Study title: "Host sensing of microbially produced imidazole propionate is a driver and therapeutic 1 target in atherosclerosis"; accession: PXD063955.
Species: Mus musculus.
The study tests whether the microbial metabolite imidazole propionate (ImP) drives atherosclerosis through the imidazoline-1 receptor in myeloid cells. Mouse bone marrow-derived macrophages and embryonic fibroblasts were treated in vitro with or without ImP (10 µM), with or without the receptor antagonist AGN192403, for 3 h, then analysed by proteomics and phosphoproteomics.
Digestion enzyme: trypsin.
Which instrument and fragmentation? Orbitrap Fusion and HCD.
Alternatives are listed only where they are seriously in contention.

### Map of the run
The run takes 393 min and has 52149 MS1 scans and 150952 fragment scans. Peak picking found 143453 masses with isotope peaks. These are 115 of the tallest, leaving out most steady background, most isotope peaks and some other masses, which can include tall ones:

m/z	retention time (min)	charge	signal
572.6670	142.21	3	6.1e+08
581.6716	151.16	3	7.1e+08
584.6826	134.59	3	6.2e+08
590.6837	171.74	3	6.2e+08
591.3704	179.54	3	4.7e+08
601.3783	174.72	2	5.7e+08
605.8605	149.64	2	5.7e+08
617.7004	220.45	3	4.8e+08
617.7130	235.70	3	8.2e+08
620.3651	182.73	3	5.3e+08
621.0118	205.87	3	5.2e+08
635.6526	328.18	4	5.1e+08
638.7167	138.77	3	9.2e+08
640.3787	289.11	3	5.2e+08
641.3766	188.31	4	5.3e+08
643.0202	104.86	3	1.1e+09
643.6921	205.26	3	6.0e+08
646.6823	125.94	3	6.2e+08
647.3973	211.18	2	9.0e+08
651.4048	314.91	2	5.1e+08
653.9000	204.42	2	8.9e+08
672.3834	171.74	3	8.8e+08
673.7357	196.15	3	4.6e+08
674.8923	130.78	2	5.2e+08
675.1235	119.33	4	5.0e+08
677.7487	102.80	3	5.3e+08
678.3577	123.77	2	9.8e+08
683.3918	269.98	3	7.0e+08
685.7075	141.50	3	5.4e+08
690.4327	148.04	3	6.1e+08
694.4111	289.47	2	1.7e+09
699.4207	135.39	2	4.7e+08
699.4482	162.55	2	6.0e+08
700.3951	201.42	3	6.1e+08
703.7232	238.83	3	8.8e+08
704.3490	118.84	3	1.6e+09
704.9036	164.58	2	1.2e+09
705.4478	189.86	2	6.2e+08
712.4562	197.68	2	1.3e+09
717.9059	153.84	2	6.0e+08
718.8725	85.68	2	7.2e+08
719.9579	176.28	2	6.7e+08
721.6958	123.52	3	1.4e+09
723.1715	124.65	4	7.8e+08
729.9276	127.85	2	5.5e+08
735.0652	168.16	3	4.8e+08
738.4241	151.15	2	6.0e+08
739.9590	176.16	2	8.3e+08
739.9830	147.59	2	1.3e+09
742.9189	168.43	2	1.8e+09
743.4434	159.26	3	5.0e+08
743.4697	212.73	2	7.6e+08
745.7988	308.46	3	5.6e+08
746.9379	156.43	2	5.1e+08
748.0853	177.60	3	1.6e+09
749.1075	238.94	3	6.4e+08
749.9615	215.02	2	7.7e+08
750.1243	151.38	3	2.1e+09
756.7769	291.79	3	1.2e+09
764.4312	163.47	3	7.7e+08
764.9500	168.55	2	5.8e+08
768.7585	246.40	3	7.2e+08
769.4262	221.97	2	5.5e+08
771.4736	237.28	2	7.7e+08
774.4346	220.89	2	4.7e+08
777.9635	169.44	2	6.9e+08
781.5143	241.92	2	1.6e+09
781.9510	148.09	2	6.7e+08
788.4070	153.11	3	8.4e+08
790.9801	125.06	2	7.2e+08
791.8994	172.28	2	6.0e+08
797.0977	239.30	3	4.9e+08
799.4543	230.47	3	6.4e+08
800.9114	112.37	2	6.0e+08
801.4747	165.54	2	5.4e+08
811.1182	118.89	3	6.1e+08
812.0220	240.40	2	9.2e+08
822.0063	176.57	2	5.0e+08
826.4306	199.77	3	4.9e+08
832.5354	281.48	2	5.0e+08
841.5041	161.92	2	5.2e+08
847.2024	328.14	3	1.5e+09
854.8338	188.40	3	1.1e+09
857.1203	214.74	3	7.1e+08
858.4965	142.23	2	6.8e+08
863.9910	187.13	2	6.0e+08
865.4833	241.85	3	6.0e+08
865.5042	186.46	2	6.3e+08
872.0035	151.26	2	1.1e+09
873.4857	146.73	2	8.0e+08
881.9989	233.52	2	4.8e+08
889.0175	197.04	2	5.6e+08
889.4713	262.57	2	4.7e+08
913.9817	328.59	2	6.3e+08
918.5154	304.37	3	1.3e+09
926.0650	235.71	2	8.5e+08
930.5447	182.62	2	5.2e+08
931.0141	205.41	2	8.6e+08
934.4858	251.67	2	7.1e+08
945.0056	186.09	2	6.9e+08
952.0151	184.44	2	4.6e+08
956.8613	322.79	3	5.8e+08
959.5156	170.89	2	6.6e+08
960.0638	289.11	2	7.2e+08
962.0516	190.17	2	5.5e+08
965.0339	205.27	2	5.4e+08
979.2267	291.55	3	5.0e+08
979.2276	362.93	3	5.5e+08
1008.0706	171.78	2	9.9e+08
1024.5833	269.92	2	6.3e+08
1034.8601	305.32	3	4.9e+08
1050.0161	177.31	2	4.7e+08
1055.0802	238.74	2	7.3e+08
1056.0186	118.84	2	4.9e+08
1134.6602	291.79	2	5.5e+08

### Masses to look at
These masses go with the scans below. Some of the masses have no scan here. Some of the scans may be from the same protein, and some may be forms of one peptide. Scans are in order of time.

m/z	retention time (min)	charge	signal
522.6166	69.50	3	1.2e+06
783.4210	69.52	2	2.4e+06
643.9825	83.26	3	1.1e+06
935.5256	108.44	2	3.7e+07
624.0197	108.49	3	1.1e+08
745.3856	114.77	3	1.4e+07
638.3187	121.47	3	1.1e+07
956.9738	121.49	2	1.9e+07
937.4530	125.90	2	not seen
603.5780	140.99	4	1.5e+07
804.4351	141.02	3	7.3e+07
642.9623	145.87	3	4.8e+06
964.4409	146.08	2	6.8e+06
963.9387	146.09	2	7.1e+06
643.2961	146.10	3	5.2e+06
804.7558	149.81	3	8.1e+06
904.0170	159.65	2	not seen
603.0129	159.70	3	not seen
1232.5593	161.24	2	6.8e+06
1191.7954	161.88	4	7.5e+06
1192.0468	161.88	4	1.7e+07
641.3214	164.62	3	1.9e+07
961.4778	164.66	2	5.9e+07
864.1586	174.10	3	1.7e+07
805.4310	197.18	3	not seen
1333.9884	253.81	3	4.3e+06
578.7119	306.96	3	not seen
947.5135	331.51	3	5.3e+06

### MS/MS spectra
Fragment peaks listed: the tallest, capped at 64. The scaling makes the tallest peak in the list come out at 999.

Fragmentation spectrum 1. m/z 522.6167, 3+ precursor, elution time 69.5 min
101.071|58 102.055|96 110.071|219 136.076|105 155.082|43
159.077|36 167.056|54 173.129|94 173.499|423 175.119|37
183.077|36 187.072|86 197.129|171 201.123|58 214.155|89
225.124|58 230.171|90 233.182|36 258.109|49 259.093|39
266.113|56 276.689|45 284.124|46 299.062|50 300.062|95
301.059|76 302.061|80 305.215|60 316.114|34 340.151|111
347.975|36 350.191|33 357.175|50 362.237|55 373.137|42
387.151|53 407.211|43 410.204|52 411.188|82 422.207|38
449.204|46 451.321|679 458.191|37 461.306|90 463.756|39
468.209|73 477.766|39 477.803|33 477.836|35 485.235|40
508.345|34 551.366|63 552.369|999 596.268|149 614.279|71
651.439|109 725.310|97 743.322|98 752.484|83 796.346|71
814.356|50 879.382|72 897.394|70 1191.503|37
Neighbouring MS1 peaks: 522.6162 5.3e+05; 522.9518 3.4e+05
Peak labels:
  451.321 y1
  552.369 y2
  276.689 y2²⁺
  651.439 y3
  752.484 y4
  357.175 b3
  485.235 b5
  614.279 b6
  743.322 b7
  814.356 b8
  225.124 b2-NH3
  340.151 b3-NH3
  410.204 b4-H2O
  411.188 b4-NH3
  468.209 b5-NH3
  596.268 b6-H2O
  725.310 b7-H2O
  796.346 b8-H2O
  897.394 b9-H2O
  101.071 a1
  214.155 a2
  159.077 internal DA-CO
  173.129 internal TV-CO
  187.072 internal DA
  201.123 internal TV
  258.109 internal AGE
  259.093 internal EE
  316.114 internal GEE
  373.137 internal DAGE
  387.151 internal AGEE
  102.055 imm. E
  305.215 whole tag
Best candidate: QLDAGEEATVTK[TMTpro]
Reliability: very strong
Other possibilities: -

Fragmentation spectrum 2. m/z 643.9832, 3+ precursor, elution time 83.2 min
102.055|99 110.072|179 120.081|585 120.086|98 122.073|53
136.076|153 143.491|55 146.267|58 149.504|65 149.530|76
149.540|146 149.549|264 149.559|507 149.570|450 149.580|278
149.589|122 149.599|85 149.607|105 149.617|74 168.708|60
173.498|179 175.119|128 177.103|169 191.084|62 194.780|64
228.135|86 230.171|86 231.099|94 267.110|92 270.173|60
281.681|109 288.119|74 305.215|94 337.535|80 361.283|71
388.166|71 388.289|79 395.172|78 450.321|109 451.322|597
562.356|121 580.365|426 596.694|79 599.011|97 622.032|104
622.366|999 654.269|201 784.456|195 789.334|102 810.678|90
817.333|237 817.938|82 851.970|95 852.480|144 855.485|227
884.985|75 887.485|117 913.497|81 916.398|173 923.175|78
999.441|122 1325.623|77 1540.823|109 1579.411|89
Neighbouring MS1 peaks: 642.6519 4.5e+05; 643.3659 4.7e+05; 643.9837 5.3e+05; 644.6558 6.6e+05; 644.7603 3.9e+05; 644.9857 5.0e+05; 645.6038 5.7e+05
Peak labels:
  451.322 y1
  580.365 y2
  784.456 y4
  913.497 y5
  228.135 b2
  388.166 b3
  654.269 b5
  817.333 b6
  916.398 b7
  562.356 y2-H2O
  281.681 y2-H2O²⁺
  999.441 b8-H2O
  789.334 a6
  288.119 internal TEG
  102.055 imm. E
  110.072 imm. H
  120.081 imm. F
  136.076 imm. Y
  305.215 whole tag
Best candidate: VQC[Carbamidomethyl]HEYVTEGFEK[TMTpro]
Reliability: very strong
Other possibilities: -

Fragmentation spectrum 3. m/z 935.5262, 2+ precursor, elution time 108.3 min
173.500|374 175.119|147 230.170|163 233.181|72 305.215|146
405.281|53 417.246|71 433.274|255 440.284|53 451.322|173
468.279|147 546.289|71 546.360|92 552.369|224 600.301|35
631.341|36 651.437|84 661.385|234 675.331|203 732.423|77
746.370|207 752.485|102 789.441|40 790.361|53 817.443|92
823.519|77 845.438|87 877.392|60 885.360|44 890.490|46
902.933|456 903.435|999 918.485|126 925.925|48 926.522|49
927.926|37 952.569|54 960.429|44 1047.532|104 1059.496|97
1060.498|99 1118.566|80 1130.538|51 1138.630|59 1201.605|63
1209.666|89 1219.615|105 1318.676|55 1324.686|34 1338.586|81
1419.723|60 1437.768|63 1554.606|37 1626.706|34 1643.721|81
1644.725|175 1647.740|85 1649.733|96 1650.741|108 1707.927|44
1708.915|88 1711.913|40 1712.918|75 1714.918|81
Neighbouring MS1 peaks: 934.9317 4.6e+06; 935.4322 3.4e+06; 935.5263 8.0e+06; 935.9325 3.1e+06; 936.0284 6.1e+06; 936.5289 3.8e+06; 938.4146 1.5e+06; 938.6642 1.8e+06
Relative to scan 1, this peptide measures about 304.21 Da heavier. The peaks in common include that scan's y1, y2, y3 and y4. Shifted by that mass: scan 1's b3 to 661.385, b5 to 789.441, b6 to 918.485, b7 to 1047.532, b8 to 1118.566.
Peak labels:
  451.322 y1
  552.369 y2
  651.437 y3
  752.485 y4
  823.519 y5
  952.569 y6
  1138.630 y8
  1209.666 y9
  1324.686 y10
  1437.768 y11
  433.274 b1
  546.360 b2
  661.385 b3
  732.423 b4
  789.441 b5
  918.485 b6
  1047.532 b7
  1118.566 b8
  1219.615 b9
  1318.676 b10
  1419.723 b11
  468.279 y6-NH3²⁺
  1201.605 b9-H2O
  405.281 a1
  890.490 a6
  926.522 precursor-H2O²⁺
  305.215 whole tag
Best candidate: [TMTpro]-QLDAGEEATVTK[TMTpro]
Reliability: very strong
Other possibilities: -

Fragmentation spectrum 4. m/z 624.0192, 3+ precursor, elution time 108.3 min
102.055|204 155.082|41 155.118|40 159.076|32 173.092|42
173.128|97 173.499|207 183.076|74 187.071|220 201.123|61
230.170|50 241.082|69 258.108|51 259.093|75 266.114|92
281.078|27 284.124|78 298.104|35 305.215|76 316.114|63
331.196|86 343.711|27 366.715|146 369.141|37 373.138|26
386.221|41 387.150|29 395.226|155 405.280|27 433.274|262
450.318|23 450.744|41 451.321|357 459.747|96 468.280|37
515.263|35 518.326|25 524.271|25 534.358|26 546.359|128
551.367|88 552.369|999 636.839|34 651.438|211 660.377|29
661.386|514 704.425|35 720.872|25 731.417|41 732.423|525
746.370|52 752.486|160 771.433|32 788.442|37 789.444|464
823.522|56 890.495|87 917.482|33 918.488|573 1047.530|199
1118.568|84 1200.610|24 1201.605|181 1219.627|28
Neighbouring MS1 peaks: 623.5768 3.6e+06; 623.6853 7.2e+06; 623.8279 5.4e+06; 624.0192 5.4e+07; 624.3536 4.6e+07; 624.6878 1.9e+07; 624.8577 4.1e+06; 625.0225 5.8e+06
The same neutral mass as scan 3, at another charge and at about the same time. The peaks in common include scan 3's b7, b8, b9, y1, y2, y3, y4 and y5.
Peak labels:
  451.321 y1
  552.369 y2
  651.438 y3
  752.486 y4
  823.522 y5
  433.274 b1
  546.359 b2
  661.386 b3
  732.423 b4
  789.444 b5
  918.488 b6
  1047.530 b7
  1118.568 b8
  1219.627 b9
  534.358 y2-H2O
  771.433 b5-H2O
  1201.605 b9-H2O
  405.280 a1
  704.425 a4
  890.495 a6
  155.082 internal AT-H2O
  159.076 internal DA-CO
  173.092 internal AT
  173.128 internal TV-CO
  187.071 internal DA
  201.123 internal TV
  241.082 internal EE-H2O
  258.108 internal AGE
  259.093 internal EE
  298.104 internal GEE-H2O
  316.114 internal GEE
  373.138 internal DAGE
  387.150 internal AGEE
  102.055 imm. E
  305.215 whole tag
Best candidate: [TMTpro]-QLDAGEEATVTK[TMTpro]
Reliability: very strong
Other possibilities: -

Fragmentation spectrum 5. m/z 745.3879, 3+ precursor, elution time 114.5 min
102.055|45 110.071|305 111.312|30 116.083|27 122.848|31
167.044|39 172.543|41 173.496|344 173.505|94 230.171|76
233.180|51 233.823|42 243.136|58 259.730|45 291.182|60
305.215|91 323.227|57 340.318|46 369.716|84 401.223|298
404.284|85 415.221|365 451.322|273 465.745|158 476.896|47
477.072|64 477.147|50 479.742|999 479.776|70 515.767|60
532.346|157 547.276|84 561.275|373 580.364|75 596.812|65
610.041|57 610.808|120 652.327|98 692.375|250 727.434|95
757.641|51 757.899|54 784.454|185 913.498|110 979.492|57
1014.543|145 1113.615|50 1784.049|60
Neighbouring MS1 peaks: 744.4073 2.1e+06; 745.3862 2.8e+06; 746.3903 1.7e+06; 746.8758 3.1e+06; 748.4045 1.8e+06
Against scan 2, the neutral mass is about 304.21 Da heavier. Recurring here: scan 2's y1, y2, y4 and y5. Shifted by that mass: that scan's b2 to 532.346, b3 to 692.375.
Peak labels:
  451.322 y1
  580.364 y2
  727.434 y3
  784.454 y4
  913.498 y5
  1014.543 y6
  1113.615 y7
  404.284 b1
  532.346 b2
  692.375 b3
  415.221 b4²⁺
  479.742 b5²⁺
  561.275 b6²⁺
  610.808 b7²⁺
  652.327 b8-H2O²⁺
  102.055 imm. E
  110.071 imm. H
  305.215 whole tag
Best candidate: [TMTpro]-VQC[Carbamidomethyl]HEYVTEGFEK[TMTpro]
Reliability: very strong
Other possibilities: -

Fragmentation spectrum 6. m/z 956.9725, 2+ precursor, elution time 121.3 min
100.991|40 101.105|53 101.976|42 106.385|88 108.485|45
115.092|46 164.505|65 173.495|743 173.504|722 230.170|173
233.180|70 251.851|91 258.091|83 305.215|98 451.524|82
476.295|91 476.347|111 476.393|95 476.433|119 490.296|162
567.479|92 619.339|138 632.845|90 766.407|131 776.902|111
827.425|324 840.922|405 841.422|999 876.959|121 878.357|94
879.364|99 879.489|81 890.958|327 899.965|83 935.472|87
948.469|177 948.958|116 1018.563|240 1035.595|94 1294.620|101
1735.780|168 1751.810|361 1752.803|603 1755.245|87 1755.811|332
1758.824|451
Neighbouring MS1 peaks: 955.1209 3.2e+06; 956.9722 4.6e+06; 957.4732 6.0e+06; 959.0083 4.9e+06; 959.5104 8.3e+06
Peak labels:
  878.357 y8
  1294.620 y11
  490.296 b2
  619.339 b3
  766.407 b4
  879.489 b5
  1035.595 b6
  840.922 b12²⁺
  1018.563 b6-NH3
  948.469 precursor-NH3²⁺
  305.215 whole tag
  879.364 y8 isotope
Best candidate: [TMTpro]-GQEFLRPC[Carbamidomethyl]GTTEVD
Reliability: strong
Other possibilities: -

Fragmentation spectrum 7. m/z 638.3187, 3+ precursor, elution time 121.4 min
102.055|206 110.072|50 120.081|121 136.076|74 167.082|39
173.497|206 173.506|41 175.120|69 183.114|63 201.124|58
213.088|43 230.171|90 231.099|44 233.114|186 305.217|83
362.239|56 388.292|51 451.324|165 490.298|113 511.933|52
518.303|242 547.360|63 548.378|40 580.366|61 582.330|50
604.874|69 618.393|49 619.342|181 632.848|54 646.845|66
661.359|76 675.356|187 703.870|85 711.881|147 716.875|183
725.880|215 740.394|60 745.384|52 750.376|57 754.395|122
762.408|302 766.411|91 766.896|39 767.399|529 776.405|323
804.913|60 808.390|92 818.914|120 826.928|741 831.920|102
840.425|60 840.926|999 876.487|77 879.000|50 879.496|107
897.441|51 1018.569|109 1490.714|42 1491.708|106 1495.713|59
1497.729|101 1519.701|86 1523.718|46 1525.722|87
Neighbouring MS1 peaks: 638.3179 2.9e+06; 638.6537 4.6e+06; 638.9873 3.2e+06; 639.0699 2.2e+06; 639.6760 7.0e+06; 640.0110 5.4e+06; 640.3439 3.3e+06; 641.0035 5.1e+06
The same neutral mass as scan 6, in a different charge state and at about the same time. The peaks in common include scan 6's b2, b3, b4, b5 and b12²⁺.
Peak labels:
  233.114 y2
  362.239 b1
  490.298 b2
  619.342 b3
  766.411 b4
  879.496 b5
  518.303 b6²⁺
  646.845 b8²⁺
  675.356 b9²⁺
  725.880 b10²⁺
  776.405 b11²⁺
  840.926 b12²⁺
  1018.569 b6-NH3
  716.875 b10-H2O²⁺
  767.399 b11-H2O²⁺
  831.920 b12-H2O²⁺
  213.088 internal TE-H2O
  231.099 internal TE
  102.055 imm. E
  120.081 imm. F
  305.217 whole tag
Best candidate: [TMTpro]-GQEFLRPC[Carbamidomethyl]GTTEVD
Reliability: very strong
Other possibilities: -

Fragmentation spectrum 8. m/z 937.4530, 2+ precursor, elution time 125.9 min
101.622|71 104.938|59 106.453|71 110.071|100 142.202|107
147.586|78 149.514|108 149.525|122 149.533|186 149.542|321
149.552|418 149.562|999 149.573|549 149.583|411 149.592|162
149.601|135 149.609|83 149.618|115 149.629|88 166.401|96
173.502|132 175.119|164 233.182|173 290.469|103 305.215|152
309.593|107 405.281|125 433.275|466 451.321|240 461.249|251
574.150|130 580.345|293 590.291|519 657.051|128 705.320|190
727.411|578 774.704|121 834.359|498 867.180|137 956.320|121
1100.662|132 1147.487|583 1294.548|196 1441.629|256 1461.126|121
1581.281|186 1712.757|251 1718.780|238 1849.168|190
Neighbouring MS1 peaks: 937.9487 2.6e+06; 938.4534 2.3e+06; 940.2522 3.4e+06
Peak labels:
  175.119 y1
  461.249 y5
  590.291 y6
  705.320 y7
  834.359 y8
  1147.487 y11
  1294.548 y12
  1441.629 y13
  433.275 b1
  580.345 b2
  727.411 b3
  405.281 a1
  305.215 whole tag
Best candidate: [TMTpro]-QFFPTDEDESGAAR
Reliability: very strong
Other possibilities: -

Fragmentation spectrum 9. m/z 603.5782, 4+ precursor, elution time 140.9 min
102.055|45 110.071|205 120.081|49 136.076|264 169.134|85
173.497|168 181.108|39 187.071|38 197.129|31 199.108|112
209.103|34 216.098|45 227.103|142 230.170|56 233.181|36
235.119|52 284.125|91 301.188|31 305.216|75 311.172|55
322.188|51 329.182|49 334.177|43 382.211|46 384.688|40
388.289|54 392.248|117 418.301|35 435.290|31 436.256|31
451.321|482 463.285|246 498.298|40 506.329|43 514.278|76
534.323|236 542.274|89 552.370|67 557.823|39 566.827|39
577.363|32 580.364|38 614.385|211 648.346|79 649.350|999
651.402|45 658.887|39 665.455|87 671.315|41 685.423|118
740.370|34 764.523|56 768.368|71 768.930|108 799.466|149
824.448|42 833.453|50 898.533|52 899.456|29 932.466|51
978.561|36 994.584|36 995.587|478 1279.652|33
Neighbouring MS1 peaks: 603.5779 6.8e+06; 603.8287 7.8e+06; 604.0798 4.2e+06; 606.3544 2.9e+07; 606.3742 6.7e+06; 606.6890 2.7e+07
Peak labels:
  451.321 y1
  614.385 y2
  685.423 y3
  799.466 y4
  898.533 y5
  995.587 y6
  498.298 y6²⁺
  566.827 y7²⁺
  658.887 y9²⁺
  768.930 y11²⁺
  833.453 y12²⁺
  392.248 b1
  463.285 b2
  534.323 b3
  649.350 b4
  932.466 b7
  1279.652 b10
  899.456 b15²⁺
  978.561 y6-NH3
  824.448 y12-H2O²⁺
  435.290 a2
  506.329 a3
  169.134 internal PV-CO
  181.108 internal AH-CO
  187.071 internal AD
  197.129 internal PV
  199.108 internal PE-CO
  209.103 internal AH
  227.103 internal PE
  235.119 internal HP
  284.125 internal ADP
  311.172 internal PVN
  322.188 internal LAH
  334.177 internal GYL
  382.211 internal PVNA
  102.055 imm. E
  110.071 imm. H
  136.076 imm. Y
  305.216 whole tag
Best candidate: [TMTpro]-SAADPEGYLAHPVNAYK[TMTpro]
Reliability: very strong
Other possibilities: -

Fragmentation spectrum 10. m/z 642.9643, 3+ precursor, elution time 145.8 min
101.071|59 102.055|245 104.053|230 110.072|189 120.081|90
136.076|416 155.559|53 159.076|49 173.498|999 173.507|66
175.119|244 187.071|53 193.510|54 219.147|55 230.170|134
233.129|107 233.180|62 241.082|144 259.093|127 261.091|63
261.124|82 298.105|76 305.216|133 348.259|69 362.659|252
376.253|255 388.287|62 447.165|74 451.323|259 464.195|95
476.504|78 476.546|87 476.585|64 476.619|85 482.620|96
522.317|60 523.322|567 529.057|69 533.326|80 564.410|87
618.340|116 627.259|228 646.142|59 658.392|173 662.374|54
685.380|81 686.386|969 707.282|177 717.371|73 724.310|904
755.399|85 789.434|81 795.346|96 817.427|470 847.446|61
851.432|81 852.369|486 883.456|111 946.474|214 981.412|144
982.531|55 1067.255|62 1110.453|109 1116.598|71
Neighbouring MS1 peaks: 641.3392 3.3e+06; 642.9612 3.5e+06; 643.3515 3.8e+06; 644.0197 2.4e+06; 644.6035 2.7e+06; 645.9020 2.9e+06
Peak labels:
  175.119 y1
  464.195 y3
  627.259 y4
  724.310 y5
  362.659 y5²⁺
  795.346 y6
  852.369 y7
  981.412 y8
  1110.453 y9
  376.253 b1
  523.322 b2
  686.386 b3
  817.427 b4
  946.474 b5
  447.165 y3-NH3
  707.282 y5-NH3
  348.259 a1
  658.392 a3
  789.434 a4
  159.076 internal EG-CO
  187.071 internal EG
  233.129 internal PY-CO
  241.082 internal EE-H2O
  259.093 internal EE
  261.091 internal ME
  261.124 internal PY
  102.055 imm. E
  104.053 imm. M
  120.081 imm. F
  136.076 imm. Y
  305.216 whole tag
Best candidate: [TMTpro]-AFYMEEGAPYC[Carbamidomethyl]ER
Reliability: very strong
Other possibilities: -
Likely interfering peptide: [TMTpro]-DLEQGVVGAHGLLC[Carbamidomethyl]R (3+), giving b2 533.326, y5 618.340, b3 662.374, y6 755.399, b5 847.446, y8 883.456, y9 982.531

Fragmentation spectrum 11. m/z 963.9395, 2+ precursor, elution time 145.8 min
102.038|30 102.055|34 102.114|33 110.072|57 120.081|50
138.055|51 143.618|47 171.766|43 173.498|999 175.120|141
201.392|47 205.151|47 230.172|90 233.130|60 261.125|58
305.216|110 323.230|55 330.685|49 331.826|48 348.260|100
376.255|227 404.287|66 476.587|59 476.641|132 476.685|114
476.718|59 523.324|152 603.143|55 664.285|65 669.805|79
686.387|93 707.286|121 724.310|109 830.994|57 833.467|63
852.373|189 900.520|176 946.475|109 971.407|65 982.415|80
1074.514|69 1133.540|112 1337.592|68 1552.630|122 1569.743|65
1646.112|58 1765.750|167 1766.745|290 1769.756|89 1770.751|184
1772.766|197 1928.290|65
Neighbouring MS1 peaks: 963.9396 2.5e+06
The same neutral mass as scan 10, at another charge and at about the same time. Recurring here: that scan's b1, b2, b3, b5, y1, y5 and y7.
Peak labels:
  175.120 y1
  724.310 y5
  852.373 y7
  376.255 b1
  523.324 b2
  686.387 b3
  946.475 b5
  707.286 y5-NH3
  348.260 a1
  102.055 imm. E
  120.081 imm. F
  305.216 whole tag
Best candidate: [TMTpro]-AFYMEEGAPYC[Carbamidomethyl]ER
Reliability: very strong
Other possibilities: -

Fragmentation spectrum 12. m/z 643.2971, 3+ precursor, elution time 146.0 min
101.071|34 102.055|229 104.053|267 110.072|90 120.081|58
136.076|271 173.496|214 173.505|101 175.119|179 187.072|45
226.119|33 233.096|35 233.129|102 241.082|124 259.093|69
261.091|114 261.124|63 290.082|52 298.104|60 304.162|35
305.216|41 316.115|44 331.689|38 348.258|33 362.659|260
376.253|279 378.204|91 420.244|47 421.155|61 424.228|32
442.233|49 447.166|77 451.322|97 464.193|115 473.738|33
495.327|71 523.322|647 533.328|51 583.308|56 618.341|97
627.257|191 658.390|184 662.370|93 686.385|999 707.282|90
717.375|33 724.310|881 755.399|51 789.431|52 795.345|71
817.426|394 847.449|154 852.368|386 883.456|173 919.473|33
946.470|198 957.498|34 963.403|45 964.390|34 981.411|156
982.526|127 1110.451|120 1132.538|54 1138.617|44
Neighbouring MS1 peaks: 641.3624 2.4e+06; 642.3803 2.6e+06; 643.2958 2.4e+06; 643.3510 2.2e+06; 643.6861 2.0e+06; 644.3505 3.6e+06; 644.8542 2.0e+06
Peak labels:
  175.119 y1
  304.162 y2
  464.193 y3
  627.257 y4
  724.310 y5
  362.659 y5²⁺
  795.345 y6
  852.368 y7
  981.411 y8
  1110.451 y9
  376.253 b1
  523.322 b2
  686.385 b3
  817.426 b4
  946.470 b5
  1132.538 b7
  447.166 y3-NH3
  707.282 y5-NH3
  963.403 y8-H2O
  964.390 y8-NH3
  348.258 a1
  495.327 a2
  658.390 a3
  789.431 a4
  187.072 internal EG
  226.119 internal GAP
  233.096 internal ME-CO
  233.129 internal PY-CO
  241.082 internal EE-H2O
  259.093 internal EE
  261.091 internal ME
  261.124 internal PY
  290.082 internal C[Carbamidomethyl]E
  298.104 internal EEG-H2O
  316.115 internal EEG
  421.155 internal PYC[Carbamidomethyl]
  102.055 imm. E
  104.053 imm. M
  120.081 imm. F
  136.076 imm. Y
  305.216 whole tag
Best candidate: [TMTpro]-AFYMEEGAPYC[Carbamidomethyl]ER with an M+1 precursor
Reliability: very strong
Other possibilities: -

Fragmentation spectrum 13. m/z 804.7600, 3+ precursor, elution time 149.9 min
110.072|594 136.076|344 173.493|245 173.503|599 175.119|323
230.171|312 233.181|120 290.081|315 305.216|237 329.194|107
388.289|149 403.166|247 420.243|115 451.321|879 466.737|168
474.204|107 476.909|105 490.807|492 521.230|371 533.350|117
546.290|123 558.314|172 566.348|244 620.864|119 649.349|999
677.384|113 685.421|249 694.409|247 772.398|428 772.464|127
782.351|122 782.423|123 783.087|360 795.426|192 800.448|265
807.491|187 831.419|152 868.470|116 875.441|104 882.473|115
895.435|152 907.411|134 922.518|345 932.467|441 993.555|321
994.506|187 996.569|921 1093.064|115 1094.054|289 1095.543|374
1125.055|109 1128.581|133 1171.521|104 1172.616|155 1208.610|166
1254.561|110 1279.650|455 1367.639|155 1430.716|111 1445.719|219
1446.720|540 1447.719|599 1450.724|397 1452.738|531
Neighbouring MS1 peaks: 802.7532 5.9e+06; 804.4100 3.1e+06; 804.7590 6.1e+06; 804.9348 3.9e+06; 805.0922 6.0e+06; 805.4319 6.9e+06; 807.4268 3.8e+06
Compared with scan 9, this peptide measures about 0.97 Da heavier. Recurring here: scan 9's b4, b7, b10, y1 and y3. Shifted by that mass: scan 9's y4 to 800.448, y6 to 996.569.
Peak labels:
  451.321 y1
  685.421 y3
  800.448 y4
  996.569 y6
  882.473 y13²⁺
  649.349 b4
  875.441 b6
  932.467 b7
  1208.610 b9
  1279.650 b10
  110.072 imm. H
  136.076 imm. Y
  305.216 whole tag
Best candidate: [TMTpro]-SAADPEGYLAHPVN[Deamidated]AYK[TMTpro]
Reliability: very strong
Other possibilities: -

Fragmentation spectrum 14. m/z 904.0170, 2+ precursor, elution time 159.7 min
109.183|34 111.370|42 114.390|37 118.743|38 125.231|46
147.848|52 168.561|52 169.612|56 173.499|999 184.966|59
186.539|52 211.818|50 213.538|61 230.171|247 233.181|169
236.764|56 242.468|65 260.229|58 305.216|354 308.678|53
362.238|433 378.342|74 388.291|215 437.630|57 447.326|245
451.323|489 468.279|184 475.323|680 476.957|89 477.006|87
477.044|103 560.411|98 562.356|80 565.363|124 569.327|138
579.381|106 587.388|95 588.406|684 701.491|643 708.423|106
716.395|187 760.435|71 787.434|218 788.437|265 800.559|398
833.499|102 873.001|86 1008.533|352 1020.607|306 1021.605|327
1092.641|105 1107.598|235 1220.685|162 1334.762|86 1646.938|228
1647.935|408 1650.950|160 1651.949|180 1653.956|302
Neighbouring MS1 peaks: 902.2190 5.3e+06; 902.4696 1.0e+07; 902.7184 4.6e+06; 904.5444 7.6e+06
Peak labels:
  451.323 y1
  565.363 y2
  1020.607 y7
  468.279 b1
  569.327 b2
  716.395 b3
  787.434 b4
  305.216 whole tag
  1021.605 y7 isotope
Best candidate: [TMTpro]-YTFAPSASLNK[TMTpro]
Reliability: very strong
Other possibilities: -
Likely interfering peptide: [TMTpro]-GIILVGNEEQK[TMTpro] (2+), giving b2 475.323, y2 579.381, b3 588.406, b4 701.491, y3 708.423, b5 800.559, y6 1008.533, y7 1107.598, y8 1220.685

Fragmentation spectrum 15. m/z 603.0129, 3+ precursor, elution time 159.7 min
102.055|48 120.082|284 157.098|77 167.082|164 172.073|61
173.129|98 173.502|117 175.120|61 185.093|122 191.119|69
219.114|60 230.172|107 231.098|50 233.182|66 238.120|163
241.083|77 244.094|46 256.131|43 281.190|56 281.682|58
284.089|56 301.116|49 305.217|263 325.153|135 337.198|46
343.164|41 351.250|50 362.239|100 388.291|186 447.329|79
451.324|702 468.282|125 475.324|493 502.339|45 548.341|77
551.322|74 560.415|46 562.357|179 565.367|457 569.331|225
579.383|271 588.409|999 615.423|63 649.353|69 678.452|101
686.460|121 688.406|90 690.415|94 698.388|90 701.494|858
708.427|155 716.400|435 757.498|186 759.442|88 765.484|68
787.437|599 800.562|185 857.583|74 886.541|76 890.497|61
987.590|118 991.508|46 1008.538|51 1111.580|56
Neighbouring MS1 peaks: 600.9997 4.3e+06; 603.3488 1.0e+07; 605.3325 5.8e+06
Same neutral mass as scan 14, at another charge and at about the same time. The peaks in common include scan 14's b1, b2, b3, b4, y1 and y2.
Peak labels:
  451.324 y1
  565.367 y2
  678.452 y3
  765.484 y4
  468.282 b1
  569.331 b2
  716.400 b3
  787.437 b4
  548.341 y2-NH3
  551.322 b2-H2O
  698.388 b3-H2O
  1111.580 b8-H2O
  688.406 a3
  759.442 a4
  238.120 internal APS-H2O
  256.131 internal APS
  343.164 internal PSAS
  120.082 imm. F
  305.217 whole tag
Best candidate: [TMTpro]-YTFAPSASLNK[TMTpro]
Reliability: very strong
Other possibilities: -
Likely interfering peptide: [TMTpro]-GIILVGNEEQK[TMTpro] (3+), giving b2 475.324, y2 579.383, b3 588.409, b4 701.494, y3 708.427, b5 800.562, b6 857.583, y6 1008.538

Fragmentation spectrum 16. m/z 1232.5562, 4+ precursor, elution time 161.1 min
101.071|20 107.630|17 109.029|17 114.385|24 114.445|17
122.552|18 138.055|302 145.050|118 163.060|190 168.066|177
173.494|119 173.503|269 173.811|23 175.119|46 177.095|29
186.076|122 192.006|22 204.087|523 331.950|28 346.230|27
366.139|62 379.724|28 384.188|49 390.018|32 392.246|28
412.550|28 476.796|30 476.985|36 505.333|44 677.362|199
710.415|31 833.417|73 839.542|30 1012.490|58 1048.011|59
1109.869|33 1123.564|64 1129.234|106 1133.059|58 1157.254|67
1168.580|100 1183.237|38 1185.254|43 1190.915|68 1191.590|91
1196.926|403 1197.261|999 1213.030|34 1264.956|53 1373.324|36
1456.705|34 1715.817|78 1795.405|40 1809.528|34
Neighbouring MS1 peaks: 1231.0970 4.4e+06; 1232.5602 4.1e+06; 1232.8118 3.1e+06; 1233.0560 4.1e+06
Peak labels:
  175.119 y1
  677.362 y5
  833.417 y13²⁺
  1012.490 y16²⁺
  1048.011 y17²⁺
  1133.059 y19²⁺
  1168.580 y20²⁺
  392.246 b1
  505.333 b2
  384.188 y3-NH3
  138.055 HexNAc fragment oxonium
  168.066 HexNAc-2H2O oxonium
  186.076 HexNAc-H2O oxonium
  204.087 HexNAc oxonium
  366.139 HexHexNAc oxonium
  1129.234 Y0³⁺
  1196.926 Y1³⁺
  101.071 imm. Q
  1197.261 Y1³⁺ isotope
Best candidate: [TMTpro]-SLSN[Glycan:HexNAc2Hex7]QTDAGLATQENLYERPTDYLPER with an M+1 precursor
Reliability: strong
Other possibilities: -

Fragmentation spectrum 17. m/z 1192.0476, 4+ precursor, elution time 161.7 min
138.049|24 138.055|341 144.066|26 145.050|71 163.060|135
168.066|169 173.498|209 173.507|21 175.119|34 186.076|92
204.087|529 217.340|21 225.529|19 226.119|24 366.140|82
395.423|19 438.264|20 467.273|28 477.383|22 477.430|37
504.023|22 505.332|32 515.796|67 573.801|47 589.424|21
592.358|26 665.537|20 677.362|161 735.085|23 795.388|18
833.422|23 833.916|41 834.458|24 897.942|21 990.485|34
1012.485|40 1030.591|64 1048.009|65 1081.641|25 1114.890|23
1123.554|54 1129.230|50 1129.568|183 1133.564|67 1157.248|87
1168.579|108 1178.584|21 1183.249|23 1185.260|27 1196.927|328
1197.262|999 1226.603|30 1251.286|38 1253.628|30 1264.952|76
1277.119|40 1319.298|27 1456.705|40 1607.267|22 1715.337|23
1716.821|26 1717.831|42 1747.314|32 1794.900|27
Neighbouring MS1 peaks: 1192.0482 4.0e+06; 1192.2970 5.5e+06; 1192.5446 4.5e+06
Peak labels:
  175.119 y1
  677.362 y5
  990.485 y8
  573.801 y9²⁺
  833.422 y13²⁺
  1794.900 y14
  897.942 y14²⁺
  1012.485 y16²⁺
  1048.009 y17²⁺
  1168.579 y20²⁺
  505.332 b2
  592.358 b3
  834.458 b5
  1178.584 b9
  1129.568 y9-NH3
  138.055 HexNAc fragment oxonium
  144.066 HexNAc fragment oxonium
  168.066 HexNAc-2H2O oxonium
  186.076 HexNAc-H2O oxonium
  204.087 HexNAc oxonium
  366.140 HexHexNAc oxonium
  1129.230 Y0³⁺
  1196.927 Y1³⁺
  833.916 y13²⁺ isotope
  1197.262 Y1³⁺ isotope
Best candidate: [TMTpro]-SLSN[Glycan:HexNAc2Hex6]QTDAGLATQENLYERPTDYLPER with an M+1 precursor
Reliability: strong
Other possibilities: -

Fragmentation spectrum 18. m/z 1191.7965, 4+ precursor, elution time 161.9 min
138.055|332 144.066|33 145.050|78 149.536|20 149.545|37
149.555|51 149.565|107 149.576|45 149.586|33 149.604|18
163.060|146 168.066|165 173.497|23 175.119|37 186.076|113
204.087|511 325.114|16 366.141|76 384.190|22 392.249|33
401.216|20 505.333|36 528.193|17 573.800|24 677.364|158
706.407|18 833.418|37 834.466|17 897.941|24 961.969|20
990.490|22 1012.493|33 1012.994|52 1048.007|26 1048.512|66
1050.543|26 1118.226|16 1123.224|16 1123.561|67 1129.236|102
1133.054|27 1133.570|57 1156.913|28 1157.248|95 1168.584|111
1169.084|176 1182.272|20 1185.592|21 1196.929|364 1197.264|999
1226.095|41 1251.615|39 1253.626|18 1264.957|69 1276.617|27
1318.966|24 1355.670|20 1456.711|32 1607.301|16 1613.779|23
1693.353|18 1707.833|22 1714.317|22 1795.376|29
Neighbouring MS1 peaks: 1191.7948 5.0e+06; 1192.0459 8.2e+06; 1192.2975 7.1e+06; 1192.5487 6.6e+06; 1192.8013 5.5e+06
Peak labels:
  175.119 y1
  401.216 y3
  677.364 y5
  990.490 y8
  573.800 y9²⁺
  833.418 y13²⁺
  897.941 y14²⁺
  961.969 y15²⁺
  1012.493 y16²⁺
  1048.007 y17²⁺
  1133.054 y19²⁺
  1168.584 y20²⁺
  1226.095 y21²⁺
  1276.617 y22²⁺
  392.249 b1
  505.333 b2
  706.407 b4
  834.466 b5
  1050.543 b7
  384.190 y3-NH3
  138.055 HexNAc fragment oxonium
  144.066 HexNAc fragment oxonium
  168.066 HexNAc-2H2O oxonium
  186.076 HexNAc-H2O oxonium
  204.087 HexNAc oxonium
  366.141 HexHexNAc oxonium
  528.193 Hex2HexNAc oxonium
  1129.236 Y0³⁺
  1196.929 Y1³⁺
  1693.353 Y0²⁺
  1012.994 y16²⁺ isotope
  1169.084 y20²⁺ isotope
  1197.264 Y1³⁺ isotope
Best candidate: [TMTpro]-SLSN[Glycan:HexNAc2Hex6]QTDAGLATQENLYERPTDYLPER
Reliability: strong
Other possibilities: -

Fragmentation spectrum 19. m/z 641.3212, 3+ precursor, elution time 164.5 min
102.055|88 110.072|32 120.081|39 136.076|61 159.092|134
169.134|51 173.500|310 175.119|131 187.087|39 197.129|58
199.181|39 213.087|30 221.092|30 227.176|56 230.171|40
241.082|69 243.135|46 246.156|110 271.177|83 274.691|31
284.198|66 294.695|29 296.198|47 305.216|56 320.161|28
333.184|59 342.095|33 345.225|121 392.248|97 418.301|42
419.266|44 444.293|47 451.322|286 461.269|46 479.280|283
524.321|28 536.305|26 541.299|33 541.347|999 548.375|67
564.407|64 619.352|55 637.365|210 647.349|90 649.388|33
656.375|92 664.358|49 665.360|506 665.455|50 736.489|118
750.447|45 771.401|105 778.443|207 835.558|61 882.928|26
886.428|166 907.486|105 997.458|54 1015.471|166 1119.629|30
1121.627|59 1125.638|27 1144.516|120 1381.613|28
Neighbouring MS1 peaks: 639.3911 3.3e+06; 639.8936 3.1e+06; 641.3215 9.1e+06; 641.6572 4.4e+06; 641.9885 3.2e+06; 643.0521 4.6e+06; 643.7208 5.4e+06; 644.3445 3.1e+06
Peak labels:
  175.119 y1
  246.156 y2
  345.225 y3
  444.293 y4
  541.347 y5
  271.177 y5²⁺
  656.375 y6
  771.401 y7
  886.428 y8
  1015.471 y9
  1144.516 y10
  392.248 b1
  479.280 b2
  665.360 b3
  778.443 b4
  907.486 b5
  1381.613 b9
  524.321 y5-NH3
  997.458 y9-H2O
  461.269 b2-H2O
  647.349 b3-H2O
  637.365 a3
  750.447 a4
  169.134 internal PV-CO
  197.129 internal PV
  213.087 internal DP
  243.135 internal LE
  296.198 internal PVV
  102.055 imm. E
  159.092 imm. W
  305.216 whole tag
Best candidate: [TMTpro]-SSWLEEDDDPVVAR
Reliability: very strong
Other possibilities: -

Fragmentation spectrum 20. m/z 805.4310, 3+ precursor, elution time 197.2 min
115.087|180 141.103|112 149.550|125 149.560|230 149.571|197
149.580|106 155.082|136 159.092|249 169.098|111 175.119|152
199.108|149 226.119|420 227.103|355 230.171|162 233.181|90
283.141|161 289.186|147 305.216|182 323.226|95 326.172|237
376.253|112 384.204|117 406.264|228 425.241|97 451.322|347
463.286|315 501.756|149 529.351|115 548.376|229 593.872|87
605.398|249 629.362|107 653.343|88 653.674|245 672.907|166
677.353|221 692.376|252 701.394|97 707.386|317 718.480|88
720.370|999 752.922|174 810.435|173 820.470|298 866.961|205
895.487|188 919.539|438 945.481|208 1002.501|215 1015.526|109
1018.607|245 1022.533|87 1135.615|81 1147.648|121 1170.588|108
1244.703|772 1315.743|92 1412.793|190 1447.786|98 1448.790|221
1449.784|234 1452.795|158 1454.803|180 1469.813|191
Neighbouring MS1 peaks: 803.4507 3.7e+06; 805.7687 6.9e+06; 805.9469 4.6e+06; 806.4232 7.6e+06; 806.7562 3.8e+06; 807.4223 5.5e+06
Peak labels:
  175.119 y1
  707.386 y5
  820.470 y6
  919.539 y7
  1018.607 y8
  1147.648 y9
  1244.703 y10
  1315.743 y11
  1412.793 y12
  1469.813 y13
  406.264 b1
  463.286 b2
  720.370 b4
  945.481 b6
  1002.501 b7
  1170.588 b9
  1452.795 y13-NH3
  692.376 a4
  226.119 internal GPA
  283.141 internal PQG
  326.172 internal PEV
  425.241 internal PEVV
  701.394 internal PEVVIY
  305.216 whole tag
Best candidate: [TMTpro]-TGPC[Carbamidomethyl]PQGPAPEVVIYQQLR
Reliability: very strong
Other possibilities: -

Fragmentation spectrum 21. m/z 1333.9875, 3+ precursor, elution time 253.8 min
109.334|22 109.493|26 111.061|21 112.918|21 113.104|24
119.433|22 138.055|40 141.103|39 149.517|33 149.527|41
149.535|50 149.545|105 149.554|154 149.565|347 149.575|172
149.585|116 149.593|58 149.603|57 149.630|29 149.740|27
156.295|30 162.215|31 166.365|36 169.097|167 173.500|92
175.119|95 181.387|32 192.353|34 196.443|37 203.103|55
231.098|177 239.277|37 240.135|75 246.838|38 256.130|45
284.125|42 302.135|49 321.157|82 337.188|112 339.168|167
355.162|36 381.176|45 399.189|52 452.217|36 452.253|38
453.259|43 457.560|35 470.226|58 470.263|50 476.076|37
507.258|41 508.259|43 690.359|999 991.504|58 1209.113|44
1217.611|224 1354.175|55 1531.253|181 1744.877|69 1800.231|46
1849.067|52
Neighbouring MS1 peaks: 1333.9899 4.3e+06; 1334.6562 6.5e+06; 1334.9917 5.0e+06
Peak labels:
  175.119 y1
  690.359 y6
  1217.611 y23²⁺
  1354.175 y25²⁺
  1531.253 y28²⁺
  231.098 b2
  302.135 b3
  399.189 b4
  470.226 b5
  284.125 b3-H2O
  381.176 b4-H2O
  452.217 b5-H2O
  203.103 a2
  141.103 internal AP-CO
  169.097 internal AP
  240.135 internal APA
  256.130 internal PAS
  337.188 internal APAP
  355.162 internal PQE
  470.263 internal PASTI
Best candidate: TEAPAPASTIPQESWPGPTTPSPTSRPPWAVDPAFAER
Reliability: weak
Other possibilities: -

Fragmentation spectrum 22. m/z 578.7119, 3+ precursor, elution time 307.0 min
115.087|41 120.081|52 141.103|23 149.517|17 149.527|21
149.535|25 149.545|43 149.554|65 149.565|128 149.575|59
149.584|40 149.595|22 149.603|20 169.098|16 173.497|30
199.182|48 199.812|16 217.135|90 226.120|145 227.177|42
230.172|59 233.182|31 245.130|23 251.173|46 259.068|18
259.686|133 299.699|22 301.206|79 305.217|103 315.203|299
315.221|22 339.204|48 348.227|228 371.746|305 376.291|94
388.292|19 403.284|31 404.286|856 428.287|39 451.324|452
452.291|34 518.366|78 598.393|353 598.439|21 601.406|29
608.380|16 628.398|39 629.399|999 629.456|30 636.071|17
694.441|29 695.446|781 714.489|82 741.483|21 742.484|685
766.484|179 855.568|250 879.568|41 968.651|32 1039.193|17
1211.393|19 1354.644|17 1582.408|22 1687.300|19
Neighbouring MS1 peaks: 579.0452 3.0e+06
Peak labels:
  451.324 y1
  598.393 y2
  299.699 y2²⁺
  695.446 y3
  348.227 y3²⁺
  766.484 y4
  879.568 y5
  404.286 b1
  629.399 b3
  742.484 b4
  855.568 b5
  968.651 b6
  376.291 a1
  601.406 a3
  714.489 a4
  141.103 internal AP-CO
  169.098 internal AP
  199.182 internal LL-CO
  217.135 internal PF-CO
  226.120 internal PQ
  227.177 internal LL
  245.130 internal PF
  339.204 internal PQL
  452.291 internal PQLL
  120.081 imm. F
  305.217 whole tag
Best candidate: [TMTpro]-VPQLLIAPFK[TMTpro]
Reliability: very strong
Other possibilities: -

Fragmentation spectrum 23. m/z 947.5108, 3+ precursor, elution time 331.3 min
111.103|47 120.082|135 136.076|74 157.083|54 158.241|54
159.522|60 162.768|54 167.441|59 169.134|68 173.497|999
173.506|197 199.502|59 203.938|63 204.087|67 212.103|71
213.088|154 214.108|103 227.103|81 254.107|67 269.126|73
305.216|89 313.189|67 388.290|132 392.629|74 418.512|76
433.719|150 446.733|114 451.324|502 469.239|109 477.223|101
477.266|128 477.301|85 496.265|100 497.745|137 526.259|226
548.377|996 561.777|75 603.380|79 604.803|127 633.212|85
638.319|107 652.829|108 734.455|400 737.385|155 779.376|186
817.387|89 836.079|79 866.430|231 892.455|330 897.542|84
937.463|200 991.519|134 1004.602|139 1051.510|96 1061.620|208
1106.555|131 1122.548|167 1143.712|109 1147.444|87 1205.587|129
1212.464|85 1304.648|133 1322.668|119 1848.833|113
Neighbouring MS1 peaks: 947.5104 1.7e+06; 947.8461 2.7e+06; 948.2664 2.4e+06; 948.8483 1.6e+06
Peak labels:
  451.324 y1
  548.377 y2
  734.455 y3
  638.319 b3
  737.385 b4
  866.430 b5
  937.463 b6
  1051.510 b8
  1122.548 b9
  1322.668 b11
  1205.587 b10-H2O
  1304.648 b11-H2O
  313.189 internal LGAA
  120.082 imm. F
  305.216 whole tag
Best candidate: [TMTpro]-MSDVEAGGATVFPDLGAAIWPK[TMTpro]
Reliability: strong
Other possibilities: -

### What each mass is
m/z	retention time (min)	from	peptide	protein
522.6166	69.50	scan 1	QLDAGEEATVTK[TMTpro]	P4ha2
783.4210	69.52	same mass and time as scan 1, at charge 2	QLDAGEEATVTK[TMTpro]	P4ha2
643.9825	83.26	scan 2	VQC[Carbamidomethyl]HEYVTEGFEK[TMTpro]	Ptgr1
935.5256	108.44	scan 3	[TMTpro]-QLDAGEEATVTK[TMTpro]	P4ha2
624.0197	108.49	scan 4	[TMTpro]-QLDAGEEATVTK[TMTpro]	P4ha2
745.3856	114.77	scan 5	[TMTpro]-VQC[Carbamidomethyl]HEYVTEGFEK[TMTpro]	Ptgr1
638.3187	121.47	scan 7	[TMTpro]-GQEFLRPC[Carbamidomethyl]GTTEVD	P4ha2
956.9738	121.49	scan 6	[TMTpro]-GQEFLRPC[Carbamidomethyl]GTTEVD	P4ha2
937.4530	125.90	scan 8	[TMTpro]-QFFPTDEDESGAAR	P4ha2
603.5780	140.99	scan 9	[TMTpro]-SAADPEGYLAHPVNAYK[TMTpro]	P4ha2
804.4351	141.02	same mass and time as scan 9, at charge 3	[TMTpro]-SAADPEGYLAHPVNAYK[TMTpro]	P4ha2
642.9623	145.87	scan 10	[TMTpro]-AFYMEEGAPYC[Carbamidomethyl]ER	Pdlim7
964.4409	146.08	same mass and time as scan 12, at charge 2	[TMTpro]-AFYMEEGAPYC[Carbamidomethyl]ER with an M+1 precursor	Pdlim7
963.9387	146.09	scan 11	[TMTpro]-AFYMEEGAPYC[Carbamidomethyl]ER	Pdlim7
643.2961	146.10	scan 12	[TMTpro]-AFYMEEGAPYC[Carbamidomethyl]ER with an M+1 precursor	Pdlim7
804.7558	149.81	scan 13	[TMTpro]-SAADPEGYLAHPVN[Deamidated]AYK[TMTpro]	P4ha2
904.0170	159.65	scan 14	[TMTpro]-YTFAPSASLNK[TMTpro]	Pdlim7
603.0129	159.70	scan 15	[TMTpro]-YTFAPSASLNK[TMTpro]	Pdlim7
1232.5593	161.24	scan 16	[TMTpro]-SLSN[Glycan:HexNAc2Hex7]QTDAGLATQENLYERPTDYLPER with an M+1 precursor	P4ha2
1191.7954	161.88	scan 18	[TMTpro]-SLSN[Glycan:HexNAc2Hex6]QTDAGLATQENLYERPTDYLPER	P4ha2
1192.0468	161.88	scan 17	[TMTpro]-SLSN[Glycan:HexNAc2Hex6]QTDAGLATQENLYERPTDYLPER with an M+1 precursor	P4ha2
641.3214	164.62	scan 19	[TMTpro]-SSWLEEDDDPVVAR	P4ha2
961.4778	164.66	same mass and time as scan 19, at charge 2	[TMTpro]-SSWLEEDDDPVVAR	P4ha2
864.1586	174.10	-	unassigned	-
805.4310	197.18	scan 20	[TMTpro]-TGPC[Carbamidomethyl]PQGPAPEVVIYQQLR	Ptgr1
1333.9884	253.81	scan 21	TEAPAPASTIPQESWPGPTTPSPTSRPPWAVDPAFAER (uncertain)	Pdlim7, if the peptide is right
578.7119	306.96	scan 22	[TMTpro]-VPQLLIAPFK[TMTpro]	P4ha2
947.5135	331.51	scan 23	[TMTpro]-MSDVEAGGATVFPDLGAAIWPK[TMTpro]	P4ha2

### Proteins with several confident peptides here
- Scans 1, 3, 4, 6, 7, 8, 9, 13, 16, 17, 18, 19, 22 and 23: 8 peptides of Prolyl 4-hydroxylase subunit alpha-2 (P4ha2, Q60716). These scans cover residues 74-90, 123-136, 197-208, 263-289, 321-330, 386-399, 460-481 and 524-537 of its 537 residues.
- Scans 2, 5 and 20: 2 peptides of Prostaglandin reductase 1 (Ptgr1, Q91YR9). These scans cover residues 248-266 and 296-308 of its 329 residues.
- Scans 10, 11, 12, 14 and 15: 2 peptides of PDZ and LIM domain protein 7 (Pdlim7, Q3TJD7). These scans cover residues 104-114 and 378-390 of its 457 residues. Scan 21 may belong here too.